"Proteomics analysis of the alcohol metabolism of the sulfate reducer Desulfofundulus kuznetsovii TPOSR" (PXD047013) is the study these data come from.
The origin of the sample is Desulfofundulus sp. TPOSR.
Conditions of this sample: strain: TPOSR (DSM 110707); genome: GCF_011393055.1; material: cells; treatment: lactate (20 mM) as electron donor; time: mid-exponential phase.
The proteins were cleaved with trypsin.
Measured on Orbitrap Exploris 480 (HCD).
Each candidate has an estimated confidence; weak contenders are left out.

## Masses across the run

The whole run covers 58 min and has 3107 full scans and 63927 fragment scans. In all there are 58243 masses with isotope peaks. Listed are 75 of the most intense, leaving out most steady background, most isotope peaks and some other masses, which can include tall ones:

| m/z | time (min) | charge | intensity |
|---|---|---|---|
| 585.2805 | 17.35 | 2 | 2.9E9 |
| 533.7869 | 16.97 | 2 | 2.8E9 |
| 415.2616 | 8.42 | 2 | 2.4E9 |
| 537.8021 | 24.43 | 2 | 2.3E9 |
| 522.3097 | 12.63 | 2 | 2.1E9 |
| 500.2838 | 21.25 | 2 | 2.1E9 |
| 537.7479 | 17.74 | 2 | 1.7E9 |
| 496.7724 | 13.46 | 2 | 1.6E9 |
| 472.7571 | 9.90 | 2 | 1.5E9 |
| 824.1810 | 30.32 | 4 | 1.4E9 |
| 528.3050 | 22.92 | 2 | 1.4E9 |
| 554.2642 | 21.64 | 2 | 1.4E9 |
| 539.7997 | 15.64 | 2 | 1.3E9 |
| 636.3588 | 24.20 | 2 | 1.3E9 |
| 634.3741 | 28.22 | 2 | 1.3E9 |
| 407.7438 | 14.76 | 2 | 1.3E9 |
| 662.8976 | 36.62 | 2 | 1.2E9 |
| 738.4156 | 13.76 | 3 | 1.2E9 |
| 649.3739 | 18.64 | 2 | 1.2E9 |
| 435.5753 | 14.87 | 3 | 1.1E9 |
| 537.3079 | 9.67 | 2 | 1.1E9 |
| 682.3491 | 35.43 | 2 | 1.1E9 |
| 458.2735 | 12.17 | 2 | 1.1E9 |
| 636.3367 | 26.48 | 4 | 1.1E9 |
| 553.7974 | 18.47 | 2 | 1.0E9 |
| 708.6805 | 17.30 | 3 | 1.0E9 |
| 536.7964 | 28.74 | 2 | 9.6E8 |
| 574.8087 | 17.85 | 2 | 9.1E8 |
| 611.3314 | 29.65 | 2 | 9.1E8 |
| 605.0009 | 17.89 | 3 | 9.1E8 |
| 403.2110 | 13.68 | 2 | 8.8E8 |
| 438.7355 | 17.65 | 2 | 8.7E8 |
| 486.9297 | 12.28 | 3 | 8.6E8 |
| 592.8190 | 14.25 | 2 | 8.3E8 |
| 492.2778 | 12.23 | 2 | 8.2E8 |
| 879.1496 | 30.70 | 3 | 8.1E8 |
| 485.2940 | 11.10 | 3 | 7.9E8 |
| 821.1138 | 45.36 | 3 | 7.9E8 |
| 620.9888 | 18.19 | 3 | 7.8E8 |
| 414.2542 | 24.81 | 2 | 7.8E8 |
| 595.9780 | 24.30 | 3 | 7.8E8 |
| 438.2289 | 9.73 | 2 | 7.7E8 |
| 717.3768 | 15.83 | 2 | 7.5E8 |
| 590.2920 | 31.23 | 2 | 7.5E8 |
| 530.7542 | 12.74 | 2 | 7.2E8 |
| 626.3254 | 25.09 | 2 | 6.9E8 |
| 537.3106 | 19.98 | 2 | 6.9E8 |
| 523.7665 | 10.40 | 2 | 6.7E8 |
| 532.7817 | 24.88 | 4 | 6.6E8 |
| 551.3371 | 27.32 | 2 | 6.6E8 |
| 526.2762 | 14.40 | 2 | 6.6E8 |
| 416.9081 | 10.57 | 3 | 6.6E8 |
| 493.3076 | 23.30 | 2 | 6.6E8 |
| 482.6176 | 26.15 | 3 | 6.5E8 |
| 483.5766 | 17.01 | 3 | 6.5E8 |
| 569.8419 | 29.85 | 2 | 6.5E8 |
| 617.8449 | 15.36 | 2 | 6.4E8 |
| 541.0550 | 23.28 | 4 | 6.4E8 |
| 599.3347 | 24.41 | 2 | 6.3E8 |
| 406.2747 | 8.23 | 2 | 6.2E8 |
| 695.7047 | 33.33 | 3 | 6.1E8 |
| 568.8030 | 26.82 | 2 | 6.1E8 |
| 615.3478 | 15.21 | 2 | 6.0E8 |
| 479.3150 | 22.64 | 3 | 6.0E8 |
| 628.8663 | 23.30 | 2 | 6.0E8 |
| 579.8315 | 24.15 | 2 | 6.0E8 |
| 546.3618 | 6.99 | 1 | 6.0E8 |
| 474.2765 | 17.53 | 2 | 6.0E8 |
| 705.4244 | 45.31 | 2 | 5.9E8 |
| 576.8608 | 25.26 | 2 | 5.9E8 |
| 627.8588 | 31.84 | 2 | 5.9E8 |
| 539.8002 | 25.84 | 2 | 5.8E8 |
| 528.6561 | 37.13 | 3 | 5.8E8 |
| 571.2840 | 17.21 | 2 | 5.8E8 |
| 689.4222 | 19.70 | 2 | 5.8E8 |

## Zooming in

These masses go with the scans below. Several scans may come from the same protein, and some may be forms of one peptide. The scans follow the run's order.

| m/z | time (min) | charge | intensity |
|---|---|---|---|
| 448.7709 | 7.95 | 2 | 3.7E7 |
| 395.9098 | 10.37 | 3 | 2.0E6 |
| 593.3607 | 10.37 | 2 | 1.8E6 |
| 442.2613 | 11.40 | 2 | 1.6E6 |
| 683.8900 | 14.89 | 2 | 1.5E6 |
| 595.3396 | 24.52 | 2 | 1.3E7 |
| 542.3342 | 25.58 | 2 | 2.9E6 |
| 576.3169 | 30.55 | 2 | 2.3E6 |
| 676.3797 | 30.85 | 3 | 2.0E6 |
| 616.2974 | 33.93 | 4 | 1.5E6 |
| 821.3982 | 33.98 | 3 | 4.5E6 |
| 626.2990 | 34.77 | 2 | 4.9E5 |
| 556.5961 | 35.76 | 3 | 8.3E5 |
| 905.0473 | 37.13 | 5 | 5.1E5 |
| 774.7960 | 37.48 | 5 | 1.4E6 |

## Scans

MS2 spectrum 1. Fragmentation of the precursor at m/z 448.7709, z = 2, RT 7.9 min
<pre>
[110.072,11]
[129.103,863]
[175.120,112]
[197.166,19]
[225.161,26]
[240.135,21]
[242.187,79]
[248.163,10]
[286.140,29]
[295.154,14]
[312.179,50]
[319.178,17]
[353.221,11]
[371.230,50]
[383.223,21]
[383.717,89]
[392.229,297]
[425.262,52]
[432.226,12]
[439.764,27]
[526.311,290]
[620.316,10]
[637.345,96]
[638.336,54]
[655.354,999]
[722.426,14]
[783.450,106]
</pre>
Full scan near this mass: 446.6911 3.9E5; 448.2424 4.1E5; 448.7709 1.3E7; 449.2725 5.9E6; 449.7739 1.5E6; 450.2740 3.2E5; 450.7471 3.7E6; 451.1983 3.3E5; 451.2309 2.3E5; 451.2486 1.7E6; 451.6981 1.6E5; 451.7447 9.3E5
Proposed peptide: LKETLHR
How sure: 99%
Protein: Phenylacetate-coenzyme A ligase (SAMN02745219_02829, A0A1M6KAR2, Desulfofundulus thermosubterraneus)
Fragment annotation: immonium H 110.072; y(1) 175.120; b(2)-NH3 225.161; b(2) 242.187; y(2)-NH3 295.154; y(2) 312.179; y(5)-H2O++ 319.178; b(3)-H2O 353.221; b(3) 371.230; y(6)-H2O++ 383.223; y(6)-NH3++ 383.717; y(6)++ 392.229; y(3) 425.262; precursor-H2O++ 439.764; y(4) 526.311; y(5)-H2O 637.345; y(5) 655.354; b(6) 722.426; y(6) 783.450

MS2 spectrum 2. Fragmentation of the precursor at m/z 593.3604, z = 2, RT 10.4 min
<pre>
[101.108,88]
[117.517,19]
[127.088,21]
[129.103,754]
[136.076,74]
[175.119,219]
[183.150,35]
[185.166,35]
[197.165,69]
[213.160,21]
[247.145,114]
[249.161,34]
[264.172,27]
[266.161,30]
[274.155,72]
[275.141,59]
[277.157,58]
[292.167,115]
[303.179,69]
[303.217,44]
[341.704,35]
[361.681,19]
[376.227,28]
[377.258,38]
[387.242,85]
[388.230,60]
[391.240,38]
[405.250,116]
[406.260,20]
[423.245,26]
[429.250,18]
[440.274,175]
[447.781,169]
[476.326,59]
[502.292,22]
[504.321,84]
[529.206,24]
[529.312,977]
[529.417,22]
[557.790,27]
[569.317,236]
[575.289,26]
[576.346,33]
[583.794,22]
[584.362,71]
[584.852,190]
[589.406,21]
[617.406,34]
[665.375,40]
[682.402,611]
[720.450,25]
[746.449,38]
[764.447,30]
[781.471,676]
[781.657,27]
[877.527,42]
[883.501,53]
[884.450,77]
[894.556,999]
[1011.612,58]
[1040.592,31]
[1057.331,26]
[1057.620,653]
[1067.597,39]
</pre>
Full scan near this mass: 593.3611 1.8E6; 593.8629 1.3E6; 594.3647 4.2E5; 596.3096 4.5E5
Proposed peptide: KYLVLEHKR
How sure: 99%
Protein: Radical SAM family uncharacterized protein (SAMN02745219_01483, A0A1M6FIS1, Desulfofundulus thermosubterraneus)
Fragment annotation: a(1) 101.108; immonium Y 136.076; y(1) 175.119; internal-LV-CO 185.166; internal-LV 213.160; internal-YL-CO 249.161; a(2) 264.172; internal-HK 266.161; b(2)-H2O 274.155; b(2)-NH3 275.141; internal-YL 277.157; b(2) 292.167; y(2) 303.217; y(5)++ 341.704; internal-YLV 376.227; a(3) 377.258; b(3)-H2O 387.242; y(6)++ 391.240; b(3) 405.250; y(3)-NH3 423.245; y(3) 440.274; y(7)++ 447.781; a(4) 476.326; b(4) 504.321; y(8)++ 529.312; y(4) 569.317; precursor-NH3++ 584.852; a(5) 589.406; b(5) 617.406; y(5)-NH3 665.375; y(5) 682.402; b(6) 746.449; y(6)-NH3 764.447; y(6) 781.471; y(7)-NH3 877.527; b(7) 883.501; y(7) 894.556; b(8) 1011.612; y(8)-NH3 1040.592; y(8) 1057.620

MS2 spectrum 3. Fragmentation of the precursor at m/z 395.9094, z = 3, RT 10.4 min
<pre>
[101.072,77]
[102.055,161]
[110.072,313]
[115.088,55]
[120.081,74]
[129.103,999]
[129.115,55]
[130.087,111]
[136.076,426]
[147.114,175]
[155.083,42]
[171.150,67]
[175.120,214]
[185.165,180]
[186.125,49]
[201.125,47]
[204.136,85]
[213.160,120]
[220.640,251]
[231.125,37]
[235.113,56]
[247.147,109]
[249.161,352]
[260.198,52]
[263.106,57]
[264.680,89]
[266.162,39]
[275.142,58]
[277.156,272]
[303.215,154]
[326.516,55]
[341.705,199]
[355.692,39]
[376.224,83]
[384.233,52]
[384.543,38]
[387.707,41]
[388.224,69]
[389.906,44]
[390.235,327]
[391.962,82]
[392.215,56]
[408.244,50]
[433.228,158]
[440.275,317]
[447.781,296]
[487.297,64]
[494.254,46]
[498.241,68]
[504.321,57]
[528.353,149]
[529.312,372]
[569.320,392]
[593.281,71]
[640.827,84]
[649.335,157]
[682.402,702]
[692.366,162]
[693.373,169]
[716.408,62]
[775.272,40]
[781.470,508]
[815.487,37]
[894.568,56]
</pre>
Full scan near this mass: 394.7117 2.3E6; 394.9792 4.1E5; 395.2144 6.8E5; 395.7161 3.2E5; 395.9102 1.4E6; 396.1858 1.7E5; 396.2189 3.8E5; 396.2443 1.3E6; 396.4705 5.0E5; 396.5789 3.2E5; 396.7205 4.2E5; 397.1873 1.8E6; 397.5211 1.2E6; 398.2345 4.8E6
Same neutral mass as scan 2, at another charge and at about the same time. The peaks in common include scan 2's y(2), y(3), y(4), y(5), y(5)++, y(6), y(7)++ and y(8)++.
Proposed peptide: KYLVLEHKR
How sure: 99%
Protein: Radical SAM family uncharacterized protein (SAMN02745219_01483, A0A1M6FIS1, Desulfofundulus thermosubterraneus)
Fragment annotation: immonium E 102.055; immonium H 110.072; immonium R 129.115; immonium Y 136.076; y(1) 175.120; internal-LV-CO 185.165; internal-LV 213.160; y(3)++ 220.640; internal-YL-CO 249.161; internal-HK 266.162; b(2)-NH3 275.142; internal-YL 277.156; y(2) 303.215; y(5)++ 341.705; internal-YLV 376.224; b(3)-NH3 388.224; precursor-H2O+++ 389.906; precursor-NH3+++ 390.235; y(3) 440.275; y(7)++ 447.781; b(4)-NH3 487.297; b(4) 504.321; y(8)++ 529.312; y(4) 569.320; y(5) 682.402; y(6) 781.470

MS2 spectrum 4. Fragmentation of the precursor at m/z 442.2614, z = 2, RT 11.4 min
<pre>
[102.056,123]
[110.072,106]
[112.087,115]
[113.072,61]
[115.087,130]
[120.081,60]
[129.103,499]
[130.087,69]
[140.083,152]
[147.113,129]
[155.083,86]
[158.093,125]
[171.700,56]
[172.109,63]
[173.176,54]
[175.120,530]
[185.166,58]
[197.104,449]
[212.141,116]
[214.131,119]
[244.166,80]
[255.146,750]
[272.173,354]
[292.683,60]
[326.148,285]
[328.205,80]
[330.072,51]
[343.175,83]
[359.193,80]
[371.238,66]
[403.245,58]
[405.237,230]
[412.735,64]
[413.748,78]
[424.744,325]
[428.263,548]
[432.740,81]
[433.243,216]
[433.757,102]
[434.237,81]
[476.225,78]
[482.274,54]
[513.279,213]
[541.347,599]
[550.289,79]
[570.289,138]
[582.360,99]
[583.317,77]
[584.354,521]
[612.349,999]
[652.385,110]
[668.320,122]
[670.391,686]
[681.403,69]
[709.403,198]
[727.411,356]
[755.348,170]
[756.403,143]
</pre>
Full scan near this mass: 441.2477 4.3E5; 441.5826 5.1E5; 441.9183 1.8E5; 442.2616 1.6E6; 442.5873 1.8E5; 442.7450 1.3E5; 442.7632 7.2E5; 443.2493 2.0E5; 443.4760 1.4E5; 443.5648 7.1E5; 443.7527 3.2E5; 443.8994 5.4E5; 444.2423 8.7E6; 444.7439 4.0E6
Proposed peptide: GRELGVPR
How sure: 99%
Protein: Radical SAM family uncharacterized protein (SAMN02745219_01483, A0A1M6FIS1, Desulfofundulus thermosubterraneus)
Fragment annotation: immonium E 102.056; immonium R-NH3 112.087; y(1)-NH3 158.093; y(1) 175.120; b(2)-NH3 197.104; b(2) 214.131; y(2)-NH3 255.146; y(2) 272.173; b(3)-NH3 326.148; b(3) 343.175; y(3) 371.238; y(7)-NH3++ 405.237; y(7)++ 413.748; y(4) 428.263; b(5) 513.279; y(5) 541.347; a(6) 584.354; b(6) 612.349; y(6)-H2O 652.385; y(6) 670.391; a(7) 681.403; b(7) 709.403

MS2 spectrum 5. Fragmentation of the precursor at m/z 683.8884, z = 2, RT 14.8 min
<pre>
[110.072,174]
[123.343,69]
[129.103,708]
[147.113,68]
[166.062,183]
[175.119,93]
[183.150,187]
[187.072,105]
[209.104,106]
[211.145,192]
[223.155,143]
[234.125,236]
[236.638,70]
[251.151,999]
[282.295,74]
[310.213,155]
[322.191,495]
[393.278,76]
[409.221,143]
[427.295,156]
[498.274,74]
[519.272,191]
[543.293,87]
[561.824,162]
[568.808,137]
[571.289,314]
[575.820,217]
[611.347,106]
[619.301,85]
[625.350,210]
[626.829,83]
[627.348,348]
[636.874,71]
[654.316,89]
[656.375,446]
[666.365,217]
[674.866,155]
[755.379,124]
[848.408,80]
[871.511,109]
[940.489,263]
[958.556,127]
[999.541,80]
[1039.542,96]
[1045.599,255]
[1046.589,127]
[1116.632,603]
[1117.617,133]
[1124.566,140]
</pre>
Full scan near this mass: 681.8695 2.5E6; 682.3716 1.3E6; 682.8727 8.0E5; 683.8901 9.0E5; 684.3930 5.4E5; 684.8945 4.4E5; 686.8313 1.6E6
Proposed peptide: LHASSGTTGKPIVV
How sure: 99%
Protein: Phenylacetate-coenzyme A ligase (SAMN02745219_02829, A0A1M6KAR2, Desulfofundulus thermosubterraneus)
Fragment annotation: immonium H 110.072; internal-PI-CO 183.150; internal-HA 209.104; internal-PI 211.145; a(2) 223.155; b(2) 251.151; internal-PIV 310.213; b(3) 322.191; b(4) 409.221; y(4) 427.295; b(11)++ 519.272; b(12)++ 575.820; b(13)++ 625.350; y(13)++ 627.348; b(7) 654.316; b(8) 755.379; y(9) 871.511; b(10) 940.489; y(10) 958.556; y(11) 1045.599; y(12) 1116.632

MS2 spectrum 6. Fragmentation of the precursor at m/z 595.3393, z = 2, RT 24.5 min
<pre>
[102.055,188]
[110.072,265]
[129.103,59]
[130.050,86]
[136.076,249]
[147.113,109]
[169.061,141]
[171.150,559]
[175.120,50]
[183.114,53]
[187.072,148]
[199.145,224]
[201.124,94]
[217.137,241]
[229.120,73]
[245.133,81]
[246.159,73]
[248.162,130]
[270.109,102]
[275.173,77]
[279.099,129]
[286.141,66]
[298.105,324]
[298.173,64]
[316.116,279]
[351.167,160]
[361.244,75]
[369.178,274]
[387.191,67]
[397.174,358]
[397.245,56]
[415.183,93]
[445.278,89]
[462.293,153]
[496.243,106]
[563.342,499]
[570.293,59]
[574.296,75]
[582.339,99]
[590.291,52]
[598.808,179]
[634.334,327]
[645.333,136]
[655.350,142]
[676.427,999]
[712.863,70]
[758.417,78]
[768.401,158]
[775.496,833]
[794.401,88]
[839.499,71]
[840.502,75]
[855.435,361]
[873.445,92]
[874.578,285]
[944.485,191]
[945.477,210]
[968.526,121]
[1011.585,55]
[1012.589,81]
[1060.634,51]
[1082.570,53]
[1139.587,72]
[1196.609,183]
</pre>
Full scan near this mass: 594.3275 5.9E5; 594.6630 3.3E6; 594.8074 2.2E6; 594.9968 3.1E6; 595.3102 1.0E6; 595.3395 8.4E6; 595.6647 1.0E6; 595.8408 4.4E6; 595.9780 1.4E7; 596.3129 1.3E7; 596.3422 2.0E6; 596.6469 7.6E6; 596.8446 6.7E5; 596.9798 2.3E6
Proposed peptide: EGEVVITTLTK
How sure: 99%
Protein: Phenylacetate-coenzyme A ligase (SAMN02745219_02829, A0A1M6KAR2, Desulfofundulus thermosubterraneus)
Fragment annotation: a(1) 102.055; y(1)-H2O 129.103; y(1) 147.113; b(2)-H2O 169.061; internal-VV-CO 171.150; b(2) 187.072; internal-VV 199.145; internal-EV-CO 201.124; internal-EV 229.120; y(2) 248.162; internal-GEV 286.141; b(3)-H2O 298.105; b(3) 316.116; y(3) 361.244; a(4) 387.191; b(4)-H2O 397.174; b(4) 415.183; y(4) 462.293; b(5)-H2O 496.243; y(5) 563.342; y(6) 676.427; y(7) 775.496; y(10) 1060.634
Probably co-isolated: MLADLAVNDAR (2+, m/z 594.81): y(1) 175.120; b(2) 245.133; y(2) 246.159; y(5) 574.296; y(6) 645.333; y(7) 758.417; y(8) 873.445; y(9) 944.485

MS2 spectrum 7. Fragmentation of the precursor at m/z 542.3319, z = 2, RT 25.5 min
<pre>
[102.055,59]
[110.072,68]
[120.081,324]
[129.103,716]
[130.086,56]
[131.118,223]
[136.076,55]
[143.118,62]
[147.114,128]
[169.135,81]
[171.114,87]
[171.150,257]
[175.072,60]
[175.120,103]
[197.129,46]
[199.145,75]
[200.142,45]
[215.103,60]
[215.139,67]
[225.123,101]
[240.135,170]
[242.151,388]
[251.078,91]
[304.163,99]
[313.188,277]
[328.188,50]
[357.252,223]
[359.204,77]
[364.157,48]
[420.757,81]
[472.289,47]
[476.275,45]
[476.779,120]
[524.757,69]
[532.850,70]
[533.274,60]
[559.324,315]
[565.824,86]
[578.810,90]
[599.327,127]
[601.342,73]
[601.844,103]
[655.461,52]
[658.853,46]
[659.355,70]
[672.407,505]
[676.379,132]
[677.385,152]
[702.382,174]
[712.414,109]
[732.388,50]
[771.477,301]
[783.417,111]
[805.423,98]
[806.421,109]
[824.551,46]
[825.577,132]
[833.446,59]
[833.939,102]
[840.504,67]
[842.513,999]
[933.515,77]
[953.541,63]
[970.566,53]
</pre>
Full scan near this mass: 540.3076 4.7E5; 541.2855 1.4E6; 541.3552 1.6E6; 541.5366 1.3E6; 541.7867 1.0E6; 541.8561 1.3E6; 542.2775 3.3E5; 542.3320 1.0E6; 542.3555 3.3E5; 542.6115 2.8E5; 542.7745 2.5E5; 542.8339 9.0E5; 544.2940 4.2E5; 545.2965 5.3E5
Proposed peptide: LQAVLSISPR
How sure: 99%
Protein: Phenylacetate-coenzyme A ligase (SAMN02745219_02829, A0A1M6KAR2, Desulfofundulus thermosubterraneus)
Fragment annotation: y(1) 175.120; b(2)-NH3 225.123; b(2) 242.151; b(3) 313.188; y(6)-NH3++ 328.188; y(3) 359.204; y(4) 472.289; y(9)-H2O++ 476.779; y(5) 559.324; y(6) 672.407; y(7) 771.477; y(8) 842.513; y(9)-NH3 953.541; y(9) 970.566

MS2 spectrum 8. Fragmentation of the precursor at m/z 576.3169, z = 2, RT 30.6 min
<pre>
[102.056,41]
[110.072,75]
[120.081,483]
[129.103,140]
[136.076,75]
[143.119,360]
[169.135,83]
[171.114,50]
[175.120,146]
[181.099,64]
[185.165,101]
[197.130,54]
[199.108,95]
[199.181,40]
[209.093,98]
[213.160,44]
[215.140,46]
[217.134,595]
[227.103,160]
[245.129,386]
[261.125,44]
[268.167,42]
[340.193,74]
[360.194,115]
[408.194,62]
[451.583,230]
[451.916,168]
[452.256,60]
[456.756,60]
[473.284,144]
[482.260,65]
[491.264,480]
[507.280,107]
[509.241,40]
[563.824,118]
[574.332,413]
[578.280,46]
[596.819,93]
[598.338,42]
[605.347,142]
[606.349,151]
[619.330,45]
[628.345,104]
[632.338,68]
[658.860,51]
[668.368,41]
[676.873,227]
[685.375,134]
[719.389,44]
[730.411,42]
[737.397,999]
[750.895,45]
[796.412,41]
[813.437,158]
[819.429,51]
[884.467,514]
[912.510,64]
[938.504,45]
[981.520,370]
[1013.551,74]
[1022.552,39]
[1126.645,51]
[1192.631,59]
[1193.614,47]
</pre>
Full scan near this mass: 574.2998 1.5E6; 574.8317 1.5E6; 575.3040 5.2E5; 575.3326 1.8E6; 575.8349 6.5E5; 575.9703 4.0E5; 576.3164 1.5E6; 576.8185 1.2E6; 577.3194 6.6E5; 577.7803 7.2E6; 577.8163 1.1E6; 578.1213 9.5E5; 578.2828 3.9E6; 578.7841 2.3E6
Proposed peptide: GIPFYTIGQR
How sure: 99%
Protein: tRNA-specific 2-thiouridylase MnmA (mnmA, A0A1M6IDB0, Desulfofundulus thermosubterraneus)
Fragment annotation: immonium F 120.081; immonium Y 136.076; a(2) 143.119; b(2) 171.114; y(1) 175.120; internal-TI-H2O 197.130; internal-TI 215.140; internal-PF-CO 217.134; internal-PF 245.129; b(3) 268.167; internal-PFY 408.194; y(4) 473.284; y(8)-H2O++ 482.260; y(8)++ 491.264; internal-PFYT 509.241; y(5) 574.332; y(6)-H2O 719.389; y(6) 737.397; y(7) 884.467; y(8) 981.520

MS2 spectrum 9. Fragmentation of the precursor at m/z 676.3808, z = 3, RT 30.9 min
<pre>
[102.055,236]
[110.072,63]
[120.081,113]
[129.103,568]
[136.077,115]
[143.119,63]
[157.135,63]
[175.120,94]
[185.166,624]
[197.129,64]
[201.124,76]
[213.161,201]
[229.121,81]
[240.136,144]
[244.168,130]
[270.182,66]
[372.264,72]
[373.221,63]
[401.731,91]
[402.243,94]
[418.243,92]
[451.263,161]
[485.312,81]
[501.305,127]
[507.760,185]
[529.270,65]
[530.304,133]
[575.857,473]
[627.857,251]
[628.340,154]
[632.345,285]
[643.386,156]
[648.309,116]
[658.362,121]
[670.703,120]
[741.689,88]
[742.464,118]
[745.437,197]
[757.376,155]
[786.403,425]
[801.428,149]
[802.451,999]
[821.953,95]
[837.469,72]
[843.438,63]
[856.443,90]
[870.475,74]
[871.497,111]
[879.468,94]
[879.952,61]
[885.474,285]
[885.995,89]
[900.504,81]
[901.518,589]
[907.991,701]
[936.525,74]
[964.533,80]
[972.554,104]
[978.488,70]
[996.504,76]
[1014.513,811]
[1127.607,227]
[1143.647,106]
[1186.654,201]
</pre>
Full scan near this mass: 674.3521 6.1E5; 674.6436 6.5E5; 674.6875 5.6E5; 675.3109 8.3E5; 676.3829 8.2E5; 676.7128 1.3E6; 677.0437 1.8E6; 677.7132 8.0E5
Proposed peptide: VIGGVSAEKDVTEVIQLNR
How sure: 99%
Protein: PAS domain S-box-containing protein (SAMN02745219_00107, A0A1M6ADT3, Desulfofundulus thermosubterraneus)
Fragment annotation: immonium E 102.055; y(1) 175.120; a(2) 185.166; b(2) 213.161; b(3) 270.182; y(3) 402.243; y(4) 530.304; y(5) 643.386; precursor-NH3+++ 670.703; y(6) 742.464; y(14)++ 801.428; y(16)-H2O++ 870.475; y(7) 871.497; y(16)++ 879.468; y(17)++ 907.991; y(18)++ 964.533; y(8) 972.554; y(10) 1186.654

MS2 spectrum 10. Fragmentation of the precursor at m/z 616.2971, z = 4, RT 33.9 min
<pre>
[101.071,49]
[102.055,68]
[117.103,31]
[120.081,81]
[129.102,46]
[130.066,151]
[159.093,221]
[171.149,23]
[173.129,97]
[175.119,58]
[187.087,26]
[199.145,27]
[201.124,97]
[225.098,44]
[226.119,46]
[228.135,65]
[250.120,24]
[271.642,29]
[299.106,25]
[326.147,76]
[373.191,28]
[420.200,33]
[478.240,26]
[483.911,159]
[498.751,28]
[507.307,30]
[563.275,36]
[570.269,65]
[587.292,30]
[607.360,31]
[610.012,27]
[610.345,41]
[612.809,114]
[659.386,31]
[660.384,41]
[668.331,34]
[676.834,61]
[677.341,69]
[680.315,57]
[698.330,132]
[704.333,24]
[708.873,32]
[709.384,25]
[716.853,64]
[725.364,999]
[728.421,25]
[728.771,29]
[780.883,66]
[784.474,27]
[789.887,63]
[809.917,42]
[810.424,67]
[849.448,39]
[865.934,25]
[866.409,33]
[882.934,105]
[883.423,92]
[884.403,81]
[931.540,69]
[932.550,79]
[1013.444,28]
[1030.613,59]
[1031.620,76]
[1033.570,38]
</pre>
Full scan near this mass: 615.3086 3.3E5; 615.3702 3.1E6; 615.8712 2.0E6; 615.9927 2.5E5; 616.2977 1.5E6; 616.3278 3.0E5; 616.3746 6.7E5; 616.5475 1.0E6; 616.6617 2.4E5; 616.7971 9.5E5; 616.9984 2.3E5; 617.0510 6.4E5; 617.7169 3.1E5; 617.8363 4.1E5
Proposed peptide: SHTPFQWEPQVEMEELYRR
How sure: 99%
Protein: Radical SAM family uncharacterized protein (SAMN02745219_01483, A0A1M6FIS1, Desulfofundulus thermosubterraneus)
Fragment annotation: immonium Q 101.071; immonium E 102.055; immonium F 120.081; immonium W 159.093; y(1) 175.119; b(2) 225.098; internal-PQ 226.119; internal-QV 228.135; b(3) 326.147; internal-PFQ 373.191; y(11)+++ 483.911; y(7)++ 498.751; y(8)++ 563.275; b(5) 570.269; y(4) 607.360; y(9)++ 612.809; y(10)-NH3++ 668.331; y(10)++ 676.834; y(10)++ isotope 677.341; b(6)-H2O 680.315; b(6) 698.330; y(11)-NH3++ 716.853; y(11)++ 725.364; y(12)-H2O++ 780.883; y(12)++ 789.887; b(7)-H2O 866.409; y(13)++ 882.934; b(7) 884.403; b(8) 1013.444

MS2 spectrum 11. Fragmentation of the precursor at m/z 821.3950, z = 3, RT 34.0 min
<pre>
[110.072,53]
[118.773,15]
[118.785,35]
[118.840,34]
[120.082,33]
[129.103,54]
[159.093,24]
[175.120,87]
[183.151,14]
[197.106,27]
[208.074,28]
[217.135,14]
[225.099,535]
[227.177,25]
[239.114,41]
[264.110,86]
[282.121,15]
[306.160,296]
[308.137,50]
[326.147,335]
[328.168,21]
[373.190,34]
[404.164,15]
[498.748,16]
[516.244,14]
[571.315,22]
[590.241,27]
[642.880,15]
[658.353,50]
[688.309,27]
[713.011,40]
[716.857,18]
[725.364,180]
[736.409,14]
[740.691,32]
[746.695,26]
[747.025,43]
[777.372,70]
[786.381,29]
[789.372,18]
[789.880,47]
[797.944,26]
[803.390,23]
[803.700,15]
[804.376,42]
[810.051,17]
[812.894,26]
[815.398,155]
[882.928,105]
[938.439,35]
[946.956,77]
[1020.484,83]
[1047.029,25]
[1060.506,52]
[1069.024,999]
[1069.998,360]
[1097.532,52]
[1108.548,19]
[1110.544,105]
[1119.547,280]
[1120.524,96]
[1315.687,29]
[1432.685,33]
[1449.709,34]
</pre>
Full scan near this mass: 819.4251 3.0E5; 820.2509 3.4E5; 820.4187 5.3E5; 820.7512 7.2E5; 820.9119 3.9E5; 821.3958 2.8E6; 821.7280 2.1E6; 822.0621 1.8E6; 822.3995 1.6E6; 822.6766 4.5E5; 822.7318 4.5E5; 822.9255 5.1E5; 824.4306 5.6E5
Same neutral mass as scan 10, in a different charge state and at about the same time. Recurring here: that scan's b(2), b(3), y(1), y(7)++, y(11)++, y(12)++ and y(13)++.
Proposed peptide: SHTPFQWEPQVEMEELYRR
How sure: 99%
Protein: Radical SAM family uncharacterized protein (SAMN02745219_01483, A0A1M6FIS1, Desulfofundulus thermosubterraneus)
Fragment annotation: immonium H 110.072; immonium F 120.082; immonium W 159.093; y(1) 175.120; a(2) 197.106; b(2) 225.099; internal-HT 239.114; b(3)-H2O 308.137; b(3) 326.147; internal-PFQ 373.190; y(7)++ 498.748; internal-PFQWE 688.309; y(16)+++ 713.011; y(11)-NH3++ 716.857; y(11)++ 725.364; y(5) 736.409; y(17)+++ 746.695; y(17)+++ isotope 747.025; y(12)++ 789.880; precursor-H2O+++ 815.398; y(13)++ 882.928; y(14)-NH3++ 938.439; y(14)++ 946.956; y(15)++ 1020.484; y(16)-NH3++ 1060.506; y(16)++ 1069.024; y(17)-H2O++ 1110.544; y(17)++ 1119.547; y(11)-NH3 1432.685; y(11) 1449.709

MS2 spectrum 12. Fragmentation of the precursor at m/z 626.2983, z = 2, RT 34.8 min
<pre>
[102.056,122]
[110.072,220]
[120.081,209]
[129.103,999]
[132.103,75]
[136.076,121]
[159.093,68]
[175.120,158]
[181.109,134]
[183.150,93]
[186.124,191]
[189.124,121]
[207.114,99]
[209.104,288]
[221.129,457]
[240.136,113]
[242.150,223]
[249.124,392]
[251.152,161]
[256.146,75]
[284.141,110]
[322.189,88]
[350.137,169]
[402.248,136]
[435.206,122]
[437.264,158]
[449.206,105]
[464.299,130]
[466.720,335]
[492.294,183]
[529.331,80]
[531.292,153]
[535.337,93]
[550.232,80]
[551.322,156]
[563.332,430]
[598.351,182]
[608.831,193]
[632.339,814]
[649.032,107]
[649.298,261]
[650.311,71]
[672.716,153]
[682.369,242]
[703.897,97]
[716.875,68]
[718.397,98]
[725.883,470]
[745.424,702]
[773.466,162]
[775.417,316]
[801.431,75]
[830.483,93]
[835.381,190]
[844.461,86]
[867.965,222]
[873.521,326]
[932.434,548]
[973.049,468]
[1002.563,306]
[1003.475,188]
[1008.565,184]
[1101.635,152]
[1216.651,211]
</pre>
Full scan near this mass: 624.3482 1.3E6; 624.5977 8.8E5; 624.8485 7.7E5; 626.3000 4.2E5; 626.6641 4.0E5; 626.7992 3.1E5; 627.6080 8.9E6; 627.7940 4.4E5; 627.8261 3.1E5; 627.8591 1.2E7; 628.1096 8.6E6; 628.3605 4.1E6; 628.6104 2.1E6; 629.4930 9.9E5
Proposed peptide: TFAPWVDMER
How sure: 99%
Protein: Radical SAM family uncharacterized protein (SAMN02745219_01483, A0A1M6FIS1, Desulfofundulus thermosubterraneus)
Fragment annotation: immonium E 102.056; immonium F 120.081; immonium W 159.093; y(1) 175.120; a(2) 221.129; b(2) 249.124; y(3) 435.206; y(7)++ 466.720; y(4) 550.232; y(5) 649.298; y(6) 835.381; y(7) 932.434; y(8) 1003.475

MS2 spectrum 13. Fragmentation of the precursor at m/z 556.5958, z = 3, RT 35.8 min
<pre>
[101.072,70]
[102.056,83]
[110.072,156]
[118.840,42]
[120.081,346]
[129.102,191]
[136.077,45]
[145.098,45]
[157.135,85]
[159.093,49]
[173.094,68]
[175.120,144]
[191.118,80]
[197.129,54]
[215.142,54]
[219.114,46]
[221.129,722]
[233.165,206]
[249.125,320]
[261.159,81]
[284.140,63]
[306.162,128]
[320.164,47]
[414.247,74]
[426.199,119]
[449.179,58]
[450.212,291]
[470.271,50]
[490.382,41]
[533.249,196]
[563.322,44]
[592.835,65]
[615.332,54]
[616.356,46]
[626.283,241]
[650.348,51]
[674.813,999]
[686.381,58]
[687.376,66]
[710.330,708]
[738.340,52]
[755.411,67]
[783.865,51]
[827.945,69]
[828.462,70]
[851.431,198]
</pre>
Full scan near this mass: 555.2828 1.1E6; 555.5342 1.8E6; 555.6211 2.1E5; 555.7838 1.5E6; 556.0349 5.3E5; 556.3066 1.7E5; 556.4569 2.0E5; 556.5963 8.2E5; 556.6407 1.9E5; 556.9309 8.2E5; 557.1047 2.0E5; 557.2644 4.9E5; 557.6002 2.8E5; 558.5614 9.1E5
Against scan 12, the neutral mass is about 416.18 Da heavier. Recurring here: that scan's b(2) and y(1). Moved by the same mass, divided by the ion's charge: scan 12's y(7)++ to 674.813 (y(10)++ here).
Proposed peptide: TFAPWVDMEREMR
How sure: 99%
Protein: Radical SAM family uncharacterized protein (SAMN02745219_01483, A0A1M6FIS1, Desulfofundulus thermosubterraneus)
Fragment annotation: immonium E 102.056; immonium F 120.081; immonium W 159.093; y(1) 175.120; internal-FA-CO 191.118; internal-FA 219.114; a(2) 221.129; b(2) 249.125; internal-PW 284.140; y(2) 306.162; b(3) 320.164; y(6)++ 426.199; y(10)+++ 450.212; y(8)++ 533.249; y(9)++ 626.283; y(10)++ 674.813; y(11)++ 710.330; b(12)-H2O++ 738.340; y(12)++ 783.865

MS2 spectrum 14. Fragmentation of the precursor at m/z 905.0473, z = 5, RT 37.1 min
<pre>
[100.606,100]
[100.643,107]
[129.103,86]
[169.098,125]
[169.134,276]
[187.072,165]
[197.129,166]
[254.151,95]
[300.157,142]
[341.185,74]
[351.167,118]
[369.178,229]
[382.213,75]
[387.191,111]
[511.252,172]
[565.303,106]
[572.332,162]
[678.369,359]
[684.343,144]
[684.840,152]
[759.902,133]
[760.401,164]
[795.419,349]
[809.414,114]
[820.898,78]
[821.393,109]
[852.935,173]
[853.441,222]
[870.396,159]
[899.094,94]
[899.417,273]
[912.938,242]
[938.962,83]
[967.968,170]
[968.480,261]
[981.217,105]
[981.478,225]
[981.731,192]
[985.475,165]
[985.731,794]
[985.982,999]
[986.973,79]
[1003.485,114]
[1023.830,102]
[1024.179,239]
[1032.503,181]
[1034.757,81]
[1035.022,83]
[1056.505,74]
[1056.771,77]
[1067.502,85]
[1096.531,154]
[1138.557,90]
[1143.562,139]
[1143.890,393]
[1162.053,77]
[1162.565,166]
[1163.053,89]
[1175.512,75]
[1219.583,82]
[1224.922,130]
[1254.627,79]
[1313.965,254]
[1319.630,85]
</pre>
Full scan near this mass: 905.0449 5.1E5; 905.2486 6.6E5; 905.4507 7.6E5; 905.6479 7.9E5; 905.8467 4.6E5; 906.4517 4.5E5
Proposed peptide: EGLSPVPAVNEPFDPAKHEAIMQEETDAYPDNTVIE[+14.0157]ELRR
How sure: 10%
Lower-ranked matches: EGLSPVPAVNEPFDPAKHEAIMQEETDAYPDNTVIEE[+14.0157]LRR - 10%; EGLSPVPAVNEPFDPAKHEAIMQEETDAYPDNTVIEELR[+14.0157]R - 10%
Protein: Protein GrpE (grpE, A0A1M6AB82, Desulfofundulus thermosubterraneus), if the peptide is right
Fragment annotation, taking the likeliest candidate: b(2) 187.072; b(3) 300.157; b(4)-H2O 369.178; internal-PAVN 382.213; b(4) 387.191; internal-PAVNE 511.252; b(6)-H2O 565.303; y(9)++ 572.332; y(11)++ 678.369; y(12)++ 759.902; y(12)++ isotope 760.401; y(13)++ 795.419; y(14)++ 852.935; y(14)++ isotope 853.441; y(16)++ 967.968; y(26)+++ 1023.830; y(17)++ 1032.503; y(18)++ 1096.531; y(29)+++ 1143.562; y(29)+++ isotope 1143.890; y(19)++ 1162.053

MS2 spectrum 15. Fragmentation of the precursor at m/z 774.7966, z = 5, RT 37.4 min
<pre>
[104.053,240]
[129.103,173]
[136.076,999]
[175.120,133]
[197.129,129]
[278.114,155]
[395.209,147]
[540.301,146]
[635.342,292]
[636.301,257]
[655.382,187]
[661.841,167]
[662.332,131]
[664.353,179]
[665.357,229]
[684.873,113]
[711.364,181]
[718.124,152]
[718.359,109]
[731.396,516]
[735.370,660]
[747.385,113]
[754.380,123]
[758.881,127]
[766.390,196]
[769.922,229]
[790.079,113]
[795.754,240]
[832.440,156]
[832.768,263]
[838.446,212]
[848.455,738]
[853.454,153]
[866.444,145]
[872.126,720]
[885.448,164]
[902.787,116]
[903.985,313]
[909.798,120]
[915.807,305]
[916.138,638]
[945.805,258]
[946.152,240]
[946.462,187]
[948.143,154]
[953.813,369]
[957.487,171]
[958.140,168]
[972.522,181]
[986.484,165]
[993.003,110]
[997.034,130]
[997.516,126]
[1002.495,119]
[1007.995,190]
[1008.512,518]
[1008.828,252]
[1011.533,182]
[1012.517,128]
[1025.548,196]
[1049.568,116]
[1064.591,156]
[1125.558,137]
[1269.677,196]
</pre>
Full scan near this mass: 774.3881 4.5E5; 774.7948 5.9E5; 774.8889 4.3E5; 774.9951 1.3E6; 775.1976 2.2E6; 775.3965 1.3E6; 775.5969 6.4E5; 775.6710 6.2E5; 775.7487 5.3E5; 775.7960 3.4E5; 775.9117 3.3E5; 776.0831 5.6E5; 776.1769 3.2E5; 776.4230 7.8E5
Proposed peptide: KDQTYVLYNMTQEQLAHTLMPLGDYTKEQVRR
How sure: 90%
Protein: tRNA-specific 2-thiouridylase MnmA (mnmA, A0A1M6IDB0, Desulfofundulus thermosubterraneus)
Fragment annotation: immonium M 104.053; immonium Y 136.076; y(1) 175.120; internal-YN 278.114; y(8)++ 540.301; b(5) 636.301; y(12)++ 731.396; b(6) 735.370; y(20)+++ 795.754; y(21)+++ 838.446; b(7) 848.455; y(14)++ 853.454; y(22)+++ 872.126; y(15)++ 903.985; y(23)+++ 915.807; y(23)+++ isotope 916.138; y(24)+++ 953.813; y(16)++ 972.522; b(8) 1011.533; y(18)++ 1064.591; b(9) 1125.558

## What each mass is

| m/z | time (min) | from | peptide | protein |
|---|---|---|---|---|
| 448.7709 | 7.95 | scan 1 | LKETLHR | Phenylacetate-coenzyme A ligase (A0A1M6KAR2) |
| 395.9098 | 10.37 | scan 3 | KYLVLEHKR | Radical SAM family uncharacterized protein (A0A1M6FIS1) |
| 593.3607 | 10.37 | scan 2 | KYLVLEHKR | Radical SAM family uncharacterized protein (A0A1M6FIS1) |
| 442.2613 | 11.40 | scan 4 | GRELGVPR | Radical SAM family uncharacterized protein (A0A1M6FIS1) |
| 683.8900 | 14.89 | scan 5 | LHASSGTTGKPIVV | Phenylacetate-coenzyme A ligase (A0A1M6KAR2) |
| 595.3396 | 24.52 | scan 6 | EGEVVITTLTK | Phenylacetate-coenzyme A ligase (A0A1M6KAR2) |
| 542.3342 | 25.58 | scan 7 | LQAVLSISPR | Phenylacetate-coenzyme A ligase (A0A1M6KAR2) |
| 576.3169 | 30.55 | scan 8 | GIPFYTIGQR | mnmA |
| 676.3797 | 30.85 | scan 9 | VIGGVSAEKDVTEVIQLNR | PAS domain S-box-containing protein (A0A1M6ADT3) |
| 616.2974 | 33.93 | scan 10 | SHTPFQWEPQVEMEELYRR | Radical SAM family uncharacterized protein (A0A1M6FIS1) |
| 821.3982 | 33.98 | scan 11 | SHTPFQWEPQVEMEELYRR | Radical SAM family uncharacterized protein (A0A1M6FIS1) |
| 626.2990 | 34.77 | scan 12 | TFAPWVDMER | Radical SAM family uncharacterized protein (A0A1M6FIS1) |
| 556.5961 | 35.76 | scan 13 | TFAPWVDMEREMR | Radical SAM family uncharacterized protein (A0A1M6FIS1) |
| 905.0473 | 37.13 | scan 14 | EGLSPVPAVNEPFDPAKHEAIMQEETDAYPDNTVIE[+14.0157]ELRR (only a guess) | grpE, if the peptide is right |
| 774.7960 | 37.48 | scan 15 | KDQTYVLYNMTQEQLAHTLMPLGDYTKEQVRR | mnmA |

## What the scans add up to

- Scans 1, 5, 6 and 7: 4 peptides of Phenylacetate-coenzyme A ligase (SAMN02745219_02829, A0A1M6KAR2, Desulfofundulus thermosubterraneus). These scans cover residues 23-29, 87-100, 279-289 and 398-407 of its 434 residues.
- Scans 2, 3, 4, 10, 11, 12 and 13: 5 peptides of Radical SAM family uncharacterized protein (SAMN02745219_01483, A0A1M6FIS1, Desulfofundulus thermosubterraneus). These scans cover residues 71-83, 432-439, 455-473 and 572-580 of its 619 residues.
- Scans 8 and 15: 2 peptides of tRNA-specific 2-thiouridylase MnmA (mnmA, A0A1M6IDB0, Desulfofundulus thermosubterraneus). These scans cover residues 152-183 and 239-248 of its 373 residues.